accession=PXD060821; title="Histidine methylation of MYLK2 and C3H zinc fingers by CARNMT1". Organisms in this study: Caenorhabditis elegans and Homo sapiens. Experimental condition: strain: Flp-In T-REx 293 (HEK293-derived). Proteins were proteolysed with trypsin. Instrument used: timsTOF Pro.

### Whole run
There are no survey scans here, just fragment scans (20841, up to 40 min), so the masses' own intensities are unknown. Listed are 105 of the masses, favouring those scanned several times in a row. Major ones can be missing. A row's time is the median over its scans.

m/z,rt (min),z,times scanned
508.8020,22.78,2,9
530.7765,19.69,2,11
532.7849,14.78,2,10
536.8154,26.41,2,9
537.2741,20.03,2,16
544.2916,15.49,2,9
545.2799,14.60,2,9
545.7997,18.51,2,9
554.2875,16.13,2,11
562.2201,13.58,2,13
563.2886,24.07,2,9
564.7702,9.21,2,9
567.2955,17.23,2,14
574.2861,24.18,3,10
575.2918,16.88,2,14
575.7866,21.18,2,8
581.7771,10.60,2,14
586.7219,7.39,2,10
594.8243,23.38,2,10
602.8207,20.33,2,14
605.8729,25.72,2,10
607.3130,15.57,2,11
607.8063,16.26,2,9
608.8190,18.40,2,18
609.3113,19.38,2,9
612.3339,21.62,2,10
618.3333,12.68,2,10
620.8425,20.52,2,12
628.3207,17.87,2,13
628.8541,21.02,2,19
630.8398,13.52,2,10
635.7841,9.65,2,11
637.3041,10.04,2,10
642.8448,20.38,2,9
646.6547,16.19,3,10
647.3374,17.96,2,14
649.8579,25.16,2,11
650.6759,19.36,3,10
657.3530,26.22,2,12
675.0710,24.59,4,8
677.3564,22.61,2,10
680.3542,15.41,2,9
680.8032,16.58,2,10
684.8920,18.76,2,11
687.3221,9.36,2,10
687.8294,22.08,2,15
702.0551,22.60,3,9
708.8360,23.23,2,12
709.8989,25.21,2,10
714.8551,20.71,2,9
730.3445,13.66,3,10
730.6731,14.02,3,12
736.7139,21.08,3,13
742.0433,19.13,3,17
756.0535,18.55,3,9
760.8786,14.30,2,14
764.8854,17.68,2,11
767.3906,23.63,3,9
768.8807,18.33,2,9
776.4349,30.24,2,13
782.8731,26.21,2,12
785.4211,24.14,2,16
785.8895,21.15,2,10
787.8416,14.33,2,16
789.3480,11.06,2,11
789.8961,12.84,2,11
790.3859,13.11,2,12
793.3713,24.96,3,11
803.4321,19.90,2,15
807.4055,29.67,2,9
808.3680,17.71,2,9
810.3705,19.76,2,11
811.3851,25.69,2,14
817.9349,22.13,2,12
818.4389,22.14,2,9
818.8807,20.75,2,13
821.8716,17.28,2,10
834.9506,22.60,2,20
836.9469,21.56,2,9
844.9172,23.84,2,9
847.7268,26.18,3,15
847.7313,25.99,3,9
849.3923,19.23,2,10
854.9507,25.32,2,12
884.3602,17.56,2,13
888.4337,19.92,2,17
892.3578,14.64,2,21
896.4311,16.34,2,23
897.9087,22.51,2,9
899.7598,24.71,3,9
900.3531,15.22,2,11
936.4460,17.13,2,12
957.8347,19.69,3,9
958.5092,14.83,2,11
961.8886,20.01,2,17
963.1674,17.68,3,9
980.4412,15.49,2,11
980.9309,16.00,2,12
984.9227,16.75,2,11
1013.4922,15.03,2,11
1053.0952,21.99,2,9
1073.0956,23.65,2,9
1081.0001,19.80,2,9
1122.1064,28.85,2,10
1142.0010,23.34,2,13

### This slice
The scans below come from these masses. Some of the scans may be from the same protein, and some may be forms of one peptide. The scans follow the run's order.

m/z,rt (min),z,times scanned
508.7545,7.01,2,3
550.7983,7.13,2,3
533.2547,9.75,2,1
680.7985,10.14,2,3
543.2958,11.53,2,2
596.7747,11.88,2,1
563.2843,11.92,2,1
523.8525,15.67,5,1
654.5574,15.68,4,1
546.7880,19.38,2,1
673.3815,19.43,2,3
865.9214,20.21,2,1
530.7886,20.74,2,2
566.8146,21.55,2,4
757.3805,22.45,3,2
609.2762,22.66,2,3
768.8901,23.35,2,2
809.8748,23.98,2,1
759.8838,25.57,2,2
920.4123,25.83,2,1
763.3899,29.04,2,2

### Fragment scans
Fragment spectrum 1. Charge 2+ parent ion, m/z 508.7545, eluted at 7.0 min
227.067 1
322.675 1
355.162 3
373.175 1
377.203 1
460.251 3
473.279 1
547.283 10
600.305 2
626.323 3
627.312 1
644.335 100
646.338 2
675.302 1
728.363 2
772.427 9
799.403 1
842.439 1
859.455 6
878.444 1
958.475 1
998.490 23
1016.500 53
Assignments:
460.25 y4
547.28 y5
644.34 y6
322.68 y6++
772.43 y7
859.46 y8
373.18 b3
626.32 y6-H2O
627.31 y6-NH3
842.44 y8-NH3
227.07 b2-H2O
355.16 b3-H2O
1016.50 prec
Leading candidate: (+42.01)-DSKPSSTPR [0.85]; alternatively something unlisted [0.15]
From: Nucleophosmin (NPM1, P06748, Homo sapiens)

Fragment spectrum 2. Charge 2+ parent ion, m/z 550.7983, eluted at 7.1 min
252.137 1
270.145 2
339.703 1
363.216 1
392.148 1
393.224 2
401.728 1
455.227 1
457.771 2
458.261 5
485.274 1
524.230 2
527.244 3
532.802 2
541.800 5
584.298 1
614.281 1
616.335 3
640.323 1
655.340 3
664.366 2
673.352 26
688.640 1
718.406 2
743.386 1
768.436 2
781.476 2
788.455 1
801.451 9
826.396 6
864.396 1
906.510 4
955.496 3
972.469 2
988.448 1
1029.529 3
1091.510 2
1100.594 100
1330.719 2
Assignments:
616.34 y5
673.35 y6
801.45 y7
457.77 y8++
485.27 b5
826.40 b8
655.34 y6-H2O
541.80 prec-H2O++
1100.59 prec
Leading candidate: ADIKGPEDKK [0.99]
From: ATP synthase F(1) complex subunit gamma, mitochondrial (ATP5F1C, P36542, Homo sapiens)

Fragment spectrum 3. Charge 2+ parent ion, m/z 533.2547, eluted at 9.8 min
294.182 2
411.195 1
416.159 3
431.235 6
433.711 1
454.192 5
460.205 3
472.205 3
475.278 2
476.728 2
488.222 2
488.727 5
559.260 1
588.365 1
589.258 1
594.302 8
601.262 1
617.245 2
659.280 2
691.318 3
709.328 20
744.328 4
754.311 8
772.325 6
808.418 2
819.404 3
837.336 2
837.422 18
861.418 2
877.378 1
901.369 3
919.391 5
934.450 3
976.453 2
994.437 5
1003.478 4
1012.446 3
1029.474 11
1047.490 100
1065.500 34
Assignments:
294.18 y2
431.24 y3
594.30 y4
709.33 y5
837.42 y6
476.73 y7++
472.21 b4
772.33 b6
919.39 b7
691.32 y5-H2O
454.19 b4-H2O
754.31 b6-H2O
744.33 a6
1065.50 prec
Leading candidate: (+42.01)-ADKDYHFK [0.85]; alternatively something unlisted [0.15]
From: Nucleophosmin (NPM1, P06748, Homo sapiens)

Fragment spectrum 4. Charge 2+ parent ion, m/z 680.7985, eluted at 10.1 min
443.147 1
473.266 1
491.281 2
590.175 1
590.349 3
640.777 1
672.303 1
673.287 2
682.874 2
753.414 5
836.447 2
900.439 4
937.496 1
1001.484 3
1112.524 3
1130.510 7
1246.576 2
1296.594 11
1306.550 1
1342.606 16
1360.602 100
Assignments:
491.28 y4
590.35 y5
753.41 y6
900.44 y7
1001.48 y8
473.27 y4-H2O
836.45 y7-CH4SO
937.50 y8-CH4SO
1112.52 y9-H2O
443.15 b4-H2O
590.18 b5-H2O
Leading candidate: DDETM(+15.99)YVESKK [0.90]
From: Actin-related protein 2/3 complex subunit 2 (ARPC2, O15144, Homo sapiens)

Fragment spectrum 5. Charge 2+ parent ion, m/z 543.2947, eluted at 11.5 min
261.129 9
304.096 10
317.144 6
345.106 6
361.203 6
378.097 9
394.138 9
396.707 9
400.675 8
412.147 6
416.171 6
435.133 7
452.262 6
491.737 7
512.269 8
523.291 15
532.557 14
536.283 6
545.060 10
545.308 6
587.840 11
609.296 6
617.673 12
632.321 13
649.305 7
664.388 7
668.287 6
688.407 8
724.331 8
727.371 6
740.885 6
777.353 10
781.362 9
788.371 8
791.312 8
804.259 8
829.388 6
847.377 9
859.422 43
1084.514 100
Assignments: none
Leading candidate: not identified

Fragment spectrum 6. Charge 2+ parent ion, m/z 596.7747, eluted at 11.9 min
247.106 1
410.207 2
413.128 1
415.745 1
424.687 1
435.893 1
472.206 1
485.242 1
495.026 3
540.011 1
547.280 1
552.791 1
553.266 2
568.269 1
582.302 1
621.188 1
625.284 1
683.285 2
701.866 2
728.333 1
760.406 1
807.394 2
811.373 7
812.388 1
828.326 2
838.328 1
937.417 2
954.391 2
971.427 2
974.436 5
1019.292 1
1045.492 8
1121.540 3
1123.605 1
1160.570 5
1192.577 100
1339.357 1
Assignments:
568.27 y4
683.29 y5
811.37 y6
974.44 y7
1045.49 y8
Leading candidate: FAYKDEYEK [0.90]
From: Transmembrane protein 120B (TMEM120B, A0PK00, Homo sapiens) (or a close relative)

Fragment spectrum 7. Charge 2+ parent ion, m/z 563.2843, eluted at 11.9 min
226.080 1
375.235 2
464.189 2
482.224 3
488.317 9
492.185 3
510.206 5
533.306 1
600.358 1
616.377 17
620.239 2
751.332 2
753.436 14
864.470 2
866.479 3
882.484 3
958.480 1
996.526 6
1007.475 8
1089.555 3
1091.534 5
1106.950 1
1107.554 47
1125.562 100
Assignments:
375.24 y3
488.32 y4
616.38 y5
753.44 y6
882.48 y7
996.53 y8
751.33 b6
864.47 y7-H2O
226.08 b2-H2O
492.19 b4-H2O
620.24 b5-H2O
1125.56 prec
Leading candidate: ENEHQLSLR [0.99]
From: Nucleophosmin (NPM1, P06748, Homo sapiens)

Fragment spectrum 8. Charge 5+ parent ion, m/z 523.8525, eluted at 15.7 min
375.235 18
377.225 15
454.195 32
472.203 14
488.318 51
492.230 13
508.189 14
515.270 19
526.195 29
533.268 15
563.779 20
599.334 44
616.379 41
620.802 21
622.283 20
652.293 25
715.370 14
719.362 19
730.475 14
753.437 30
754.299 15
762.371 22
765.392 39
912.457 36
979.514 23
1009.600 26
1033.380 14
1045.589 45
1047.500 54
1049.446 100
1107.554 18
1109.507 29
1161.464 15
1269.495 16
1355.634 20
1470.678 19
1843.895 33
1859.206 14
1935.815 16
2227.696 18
Assignments:
375.24 y3
488.32 y4
616.38 y5
753.44 y6
377.23 y6++
620.80 y10++
1843.90 y15
472.20 b4
1047.50 b8
1107.55 y9-H2O
454.20 b4-H2O
622.28 b10-H2O++
Leading candidate: (+42.01)-ADKDYHFKVDNDENEHQLSLR [0.40]; alternatively something unlisted [0.60]
From: Nucleophosmin (NPM1, P06748, Homo sapiens), if the peptide is right

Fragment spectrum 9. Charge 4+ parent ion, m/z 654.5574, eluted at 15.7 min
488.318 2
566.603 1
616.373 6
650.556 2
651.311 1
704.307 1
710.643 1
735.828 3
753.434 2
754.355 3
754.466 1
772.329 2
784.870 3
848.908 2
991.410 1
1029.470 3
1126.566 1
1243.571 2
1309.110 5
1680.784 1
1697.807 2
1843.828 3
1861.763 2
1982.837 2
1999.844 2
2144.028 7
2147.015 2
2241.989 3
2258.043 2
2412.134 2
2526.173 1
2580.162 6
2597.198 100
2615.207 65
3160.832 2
Assignments:
488.32 y4
616.37 y5
753.43 y6
784.87 y13++
848.91 y14++
2144.03 y17
772.33 b6
1999.84 b16
2241.99 y18-NH3
1029.47 b8-H2O
1243.57 b10-H2O
1982.84 b16-NH3
991.41 b16-H2O++
2615.21 prec
Leading candidate: (+42.01)-ADKDYHFKVDNDENEHQLSLR [0.35]; alternatively something unlisted [0.65]
From: Nucleophosmin (NPM1, P06748, Homo sapiens), if the peptide is right

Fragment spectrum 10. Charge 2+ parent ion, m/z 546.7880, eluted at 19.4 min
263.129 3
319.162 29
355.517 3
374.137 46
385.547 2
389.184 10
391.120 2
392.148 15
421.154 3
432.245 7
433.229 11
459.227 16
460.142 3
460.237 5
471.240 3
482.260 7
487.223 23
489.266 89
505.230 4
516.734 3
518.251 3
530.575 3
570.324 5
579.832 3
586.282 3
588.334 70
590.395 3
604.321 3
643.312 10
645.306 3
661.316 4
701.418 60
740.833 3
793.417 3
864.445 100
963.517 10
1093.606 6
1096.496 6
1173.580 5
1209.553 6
Assignments:
319.16 y3
432.25 y4
489.27 y5
588.33 y6
701.42 y7
864.45 y8
963.52 y9
482.26 y9++
392.15 b3
505.23 b4
661.32 b6
570.32 y6-H2O
374.14 b3-H2O
487.22 b4-H2O
643.31 b6-H2O
Leading candidate: EVM(+31.99)LVGIGDK [0.90]
From: ATP synthase F(1) complex subunit gamma, mitochondrial (ATP5F1C, P36542, Homo sapiens)

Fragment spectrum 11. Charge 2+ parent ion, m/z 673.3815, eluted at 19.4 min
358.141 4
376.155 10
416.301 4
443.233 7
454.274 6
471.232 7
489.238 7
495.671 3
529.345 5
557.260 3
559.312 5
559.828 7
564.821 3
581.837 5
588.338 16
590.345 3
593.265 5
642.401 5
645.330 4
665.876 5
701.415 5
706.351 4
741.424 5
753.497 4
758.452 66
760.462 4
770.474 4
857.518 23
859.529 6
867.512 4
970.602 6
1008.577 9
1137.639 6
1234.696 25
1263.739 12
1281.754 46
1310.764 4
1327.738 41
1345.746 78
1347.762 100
Assignments:
416.30 y3
588.34 y5
758.45 y7
857.52 y8
970.60 y9
376.16 b3
489.24 b4
645.33 b6
741.42 y7-NH3
358.14 b3-H2O
471.23 b4-H2O
1345.75 prec
Leading candidate: EVM(+15.99)LVGIGDKIR [0.99]
From: ATP synthase F(1) complex subunit gamma, mitochondrial (ATP5F1C, P36542, Homo sapiens)

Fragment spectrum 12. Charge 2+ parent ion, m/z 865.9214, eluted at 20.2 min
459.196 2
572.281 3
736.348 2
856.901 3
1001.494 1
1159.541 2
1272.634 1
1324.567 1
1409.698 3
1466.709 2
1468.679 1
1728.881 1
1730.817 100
Assignments:
1159.54 y9
1272.63 y10
1409.70 y11
1466.71 y12
459.20 b4
572.28 b5
1324.57 b11
856.90 prec-H2O++
1730.82 prec
Leading candidate: TYGHLYMQNSELFK [0.90]
From: Glypican-4 (GPC4, O75487, Homo sapiens)

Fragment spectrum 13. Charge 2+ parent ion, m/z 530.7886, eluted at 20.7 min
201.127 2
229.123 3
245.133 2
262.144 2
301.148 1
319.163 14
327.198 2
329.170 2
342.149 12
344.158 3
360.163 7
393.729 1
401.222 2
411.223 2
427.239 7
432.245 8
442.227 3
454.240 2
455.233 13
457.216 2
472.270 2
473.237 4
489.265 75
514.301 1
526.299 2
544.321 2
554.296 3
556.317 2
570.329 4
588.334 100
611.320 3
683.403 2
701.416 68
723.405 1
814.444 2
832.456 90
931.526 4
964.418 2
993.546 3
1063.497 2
Compared with scan 10, the neutral mass is about 32.00 Da lighter. Recurring here: that scan's y3, y4, y5, y6 and y7. Moved by the same mass: that scan's b4 to 473.24, y8 to 832.46, y9 to 931.53.
Assignments:
262.14 y2
319.16 y3
432.25 y4
489.27 y5
245.13 y5++
588.33 y6
701.42 y7
832.46 y8
931.53 y9
360.16 b3
473.24 b4
301.15 y3-H2O
570.33 y6-H2O
683.40 y7-H2O
814.44 y8-H2O
342.15 b3-H2O
455.23 b4-H2O
554.30 b5-H2O
611.32 b6-H2O
201.13 a2
401.22 internal-MLVG
Leading candidate: EVMLVGIGDK [0.99]
From: ATP synthase F(1) complex subunit gamma, mitochondrial (ATP5F1C, P36542, Homo sapiens)

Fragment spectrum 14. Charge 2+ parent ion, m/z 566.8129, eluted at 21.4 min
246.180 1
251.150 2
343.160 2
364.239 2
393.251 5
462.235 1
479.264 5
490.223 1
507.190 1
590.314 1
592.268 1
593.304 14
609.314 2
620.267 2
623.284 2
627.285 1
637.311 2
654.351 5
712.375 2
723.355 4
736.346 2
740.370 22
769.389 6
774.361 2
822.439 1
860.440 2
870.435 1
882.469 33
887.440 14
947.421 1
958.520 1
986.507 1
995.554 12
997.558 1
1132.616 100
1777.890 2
Assignments:
246.18 y2
393.25 y3
654.35 y5
769.39 y6
882.47 y7
995.55 y8
251.15 b2
364.24 b3
479.26 b4
593.30 b5
740.37 b6
887.44 b7
986.51 b8
723.36 b6-NH3
712.38 a6
958.52 a8
1132.62 prec
343.16 internal-IDN
Leading candidate: HIIDNFFVK [0.99]
From: Transcription intermediary factor 1-alpha (TRIM24, O15164, Homo sapiens)

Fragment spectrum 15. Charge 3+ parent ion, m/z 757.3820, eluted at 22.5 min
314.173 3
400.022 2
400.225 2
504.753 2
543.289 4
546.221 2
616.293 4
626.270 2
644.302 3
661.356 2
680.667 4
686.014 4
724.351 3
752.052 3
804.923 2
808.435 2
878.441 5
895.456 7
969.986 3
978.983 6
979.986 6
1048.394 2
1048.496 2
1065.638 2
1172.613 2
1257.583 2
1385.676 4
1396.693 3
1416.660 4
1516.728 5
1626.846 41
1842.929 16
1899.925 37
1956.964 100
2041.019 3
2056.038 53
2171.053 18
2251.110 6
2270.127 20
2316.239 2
Assignments:
661.36 y6
808.44 y7
895.46 y8
1626.85 y15
878.44 y16++
1842.93 y17
1899.93 y18
1956.96 y19
978.98 y19++
2056.04 y20
686.01 y20+++
2171.05 y21
724.35 y21+++
314.17 b3
1048.50 b21++
804.92 y15-H2O++
969.99 y19-H2O++
626.27 b7-H2O
2270.13 prec
Leading candidate: VDVGGSEPASLSYLSFEGATKR [0.99]
From: Exosome complex component RRP40 (EXOSC3, Q9NQT5, Homo sapiens)

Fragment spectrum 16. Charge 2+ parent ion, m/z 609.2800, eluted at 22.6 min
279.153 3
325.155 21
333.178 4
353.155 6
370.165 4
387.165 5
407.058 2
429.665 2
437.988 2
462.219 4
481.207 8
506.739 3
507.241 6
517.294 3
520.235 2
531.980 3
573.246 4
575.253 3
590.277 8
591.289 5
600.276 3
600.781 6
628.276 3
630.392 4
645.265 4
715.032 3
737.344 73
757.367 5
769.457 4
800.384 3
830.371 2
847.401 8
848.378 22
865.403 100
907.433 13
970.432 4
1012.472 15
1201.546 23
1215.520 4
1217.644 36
Assignments:
333.18 y3
462.22 y4
590.28 y5
737.34 y6
865.40 y7
1012.47 y8
506.74 y8++
481.21 b3
628.28 b4
573.25 y5-NH3
847.40 y7-H2O
848.38 y7-NH3
325.16 a2
600.28 prec-H2O++
Leading candidate: (+42.01)-YFQFQEEGK [0.80]; alternatively something unlisted [0.20]
From: Actin-related protein 2/3 complex subunit 2 (ARPC2, O15144, Homo sapiens), if the peptide is right

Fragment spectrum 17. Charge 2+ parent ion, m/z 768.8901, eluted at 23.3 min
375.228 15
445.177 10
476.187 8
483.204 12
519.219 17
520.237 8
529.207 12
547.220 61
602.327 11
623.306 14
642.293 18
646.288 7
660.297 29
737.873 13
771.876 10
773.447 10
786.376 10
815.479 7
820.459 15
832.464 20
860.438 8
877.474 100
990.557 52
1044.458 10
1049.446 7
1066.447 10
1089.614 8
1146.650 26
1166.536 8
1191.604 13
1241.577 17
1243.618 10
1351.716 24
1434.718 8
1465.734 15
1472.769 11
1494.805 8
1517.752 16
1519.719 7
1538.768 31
Assignments:
820.46 y7
877.47 y8
990.56 y9
1089.61 y10
1146.65 y11
1465.73 y14
547.22 b6
660.30 b7
1243.62 b13
860.44 y8-NH3
529.21 b6-H2O
642.29 b7-H2O
519.22 a6
Leading candidate: AN(+0.98)GM(+15.99)GVIGQDGLLFK [0.98]
From: Exosome complex component RRP40 (EXOSC3, Q9NQT5, Homo sapiens)

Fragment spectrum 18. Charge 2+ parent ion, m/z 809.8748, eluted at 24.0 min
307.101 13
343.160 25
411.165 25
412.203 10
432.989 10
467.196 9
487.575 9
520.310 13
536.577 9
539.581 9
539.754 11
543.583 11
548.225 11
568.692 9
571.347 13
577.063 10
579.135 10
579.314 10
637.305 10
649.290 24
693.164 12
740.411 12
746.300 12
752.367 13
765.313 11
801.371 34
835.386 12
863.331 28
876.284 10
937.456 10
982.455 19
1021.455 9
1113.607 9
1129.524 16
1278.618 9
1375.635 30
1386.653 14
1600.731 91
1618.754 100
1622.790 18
Assignments:
520.31 y4
982.46 y8
1129.52 y9
1375.64 y11
343.16 b3
637.31 b5
801.37 prec-NH3++
Leading candidate: QDVFFDM(+15.99)EAYLPK [0.90]
From: Transmembrane protein 120B (TMEM120B, A0PK00, Homo sapiens)

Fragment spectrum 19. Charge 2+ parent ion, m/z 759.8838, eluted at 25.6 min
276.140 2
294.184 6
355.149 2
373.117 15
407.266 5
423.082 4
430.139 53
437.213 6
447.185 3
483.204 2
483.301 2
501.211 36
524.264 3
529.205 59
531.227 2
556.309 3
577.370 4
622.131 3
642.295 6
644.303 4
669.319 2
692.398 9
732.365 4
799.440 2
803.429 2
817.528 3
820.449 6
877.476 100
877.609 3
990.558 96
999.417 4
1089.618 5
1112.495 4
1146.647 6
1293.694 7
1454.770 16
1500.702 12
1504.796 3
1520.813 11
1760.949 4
Against scan 17, this peptide measures about 18.01 Da lighter. Recurring here: that scan's y7, y8, y9, y10 and y11. Moved by the same mass: scan 17's b6 to 529.21, b7 to 642.30.
Assignments:
294.18 y2
407.27 y3
577.37 y5
692.40 y6
820.45 y7
877.48 y8
990.56 y9
1089.62 y10
1146.65 y11
1293.69 y12
373.12 b4
430.14 b5
529.21 b6
642.30 b7
999.42 b11
1112.50 b12
803.43 y7-NH3
501.21 a6
Leading candidate: AN(-17.03)GM(+15.99)GVIGQDGLLFK [0.70]; alternatively something unlisted [0.30]
From: Exosome complex component RRP40 (EXOSC3, Q9NQT5, Homo sapiens), if the peptide is right

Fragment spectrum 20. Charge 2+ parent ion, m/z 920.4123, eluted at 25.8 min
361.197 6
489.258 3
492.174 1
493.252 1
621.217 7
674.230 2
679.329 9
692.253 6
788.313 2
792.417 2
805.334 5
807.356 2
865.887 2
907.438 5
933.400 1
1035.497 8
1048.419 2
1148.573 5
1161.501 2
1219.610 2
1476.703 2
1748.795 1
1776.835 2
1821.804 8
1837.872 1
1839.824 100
Assignments:
361.20 y2
489.26 y3
679.33 y4
792.42 y5
907.44 y6
1035.50 y7
1148.57 y8
1219.61 y9
1476.70 y11
492.17 b4
621.22 b5
692.25 b6
805.33 b7
933.40 b8
1048.42 b9
1161.50 b10
788.31 b7-NH3
1839.82 prec
Leading candidate: M(+15.99)TDQEAIQDLW(+3.99)QWR [0.80]; alternatively M(+15.99)TDQEAIQDLWQW(+3.99)R [0.05]; alternatively something unlisted [0.15]
These differ only in where the modification sits.
From: Nucleophosmin (NPM1, P06748, Homo sapiens)

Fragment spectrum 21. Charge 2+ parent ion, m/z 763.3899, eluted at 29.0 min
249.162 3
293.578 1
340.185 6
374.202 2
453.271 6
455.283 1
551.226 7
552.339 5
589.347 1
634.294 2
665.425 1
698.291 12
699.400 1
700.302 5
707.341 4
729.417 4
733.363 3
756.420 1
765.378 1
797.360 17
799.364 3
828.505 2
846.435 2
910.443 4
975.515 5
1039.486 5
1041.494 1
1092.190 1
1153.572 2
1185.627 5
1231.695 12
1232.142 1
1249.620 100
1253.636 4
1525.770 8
Assignments:
551.23 y5
698.29 y6
797.36 y7
910.44 y8
1039.49 y9
1249.62 y11
729.42 b6
634.29 y6-CH4SO
733.36 y7-CH4SO
1185.63 y11-CH4SO
249.16 a2
1525.77 prec
340.19 internal-PLE
453.27 internal-PLEI
455.28 internal-LEIV
552.34 internal-PLEIV
Leading candidate: LYPLEIVFGM(+15.99)N(+0.98)GR [0.95]
From: Exosome complex component RRP40 (EXOSC3, Q9NQT5, Homo sapiens)

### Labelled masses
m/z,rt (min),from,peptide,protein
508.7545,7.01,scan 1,(+42.01)-DSKPSSTPR,NPM1
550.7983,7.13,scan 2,ADIKGPEDKK,ATP5F1C
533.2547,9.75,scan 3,(+42.01)-ADKDYHFK,NPM1
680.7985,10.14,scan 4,DDETM(+15.99)YVESKK,ARPC2
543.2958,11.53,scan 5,no label,-
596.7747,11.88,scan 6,FAYKDEYEK,TMEM120B (or a close relative)
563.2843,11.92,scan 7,ENEHQLSLR,NPM1
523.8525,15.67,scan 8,(+42.01)-ADKDYHFKVDNDENEHQLSLR (only a guess),"NPM1, if the peptide is right"
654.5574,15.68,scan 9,(+42.01)-ADKDYHFKVDNDENEHQLSLR (only a guess),"NPM1, if the peptide is right"
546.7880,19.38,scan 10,EVM(+31.99)LVGIGDK,ATP5F1C
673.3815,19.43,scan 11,EVM(+15.99)LVGIGDKIR,ATP5F1C
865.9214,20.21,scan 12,TYGHLYMQNSELFK,GPC4
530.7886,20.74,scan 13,EVMLVGIGDK,ATP5F1C
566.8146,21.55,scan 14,HIIDNFFVK,TRIM24
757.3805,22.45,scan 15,VDVGGSEPASLSYLSFEGATKR,EXOSC3
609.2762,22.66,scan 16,(+42.01)-YFQFQEEGK (uncertain),"ARPC2, if the peptide is right"
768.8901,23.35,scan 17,AN(+0.98)GM(+15.99)GVIGQDGLLFK,EXOSC3
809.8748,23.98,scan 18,QDVFFDM(+15.99)EAYLPK,TMEM120B
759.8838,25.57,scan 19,AN(-17.03)GM(+15.99)GVIGQDGLLFK (uncertain),"EXOSC3, if the peptide is right"
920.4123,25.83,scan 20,M(+15.99)TDQEAIQDLW(+3.99)QWR (site uncertain),NPM1
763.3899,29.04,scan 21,LYPLEIVFGM(+15.99)N(+0.98)GR,EXOSC3

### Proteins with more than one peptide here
- Scans 1, 3, 7 and 20: 4 peptides of Nucleophosmin (NPM1, P06748, Homo sapiens). These scans cover residues 25-32, 37-45, 213-221 and 278-291 of its 294 residues. Scans 8 and 9 may belong here too.
- Scans 2, 10, 11 and 13: 3 peptides of ATP synthase F(1) complex subunit gamma, mitochondrial (ATP5F1C, P36542, Homo sapiens). These scans cover residues 80-89 and 127-138 of its 298 residues.
- Scans 6 and 18: 2 peptides of Transmembrane protein 120B (TMEM120B, A0PK00, Homo sapiens). These scans cover residues 87-99 and 123-131 of its 339 residues. 1 of the peptides could also come from a close relative.
- Scans 15, 17 and 21: 3 peptides of Exosome complex component RRP40 (EXOSC3, Q9NQT5, Homo sapiens). These scans cover residues 131-152, 187-201 and 224-236 of its 275 residues. Scan 19 may belong here too.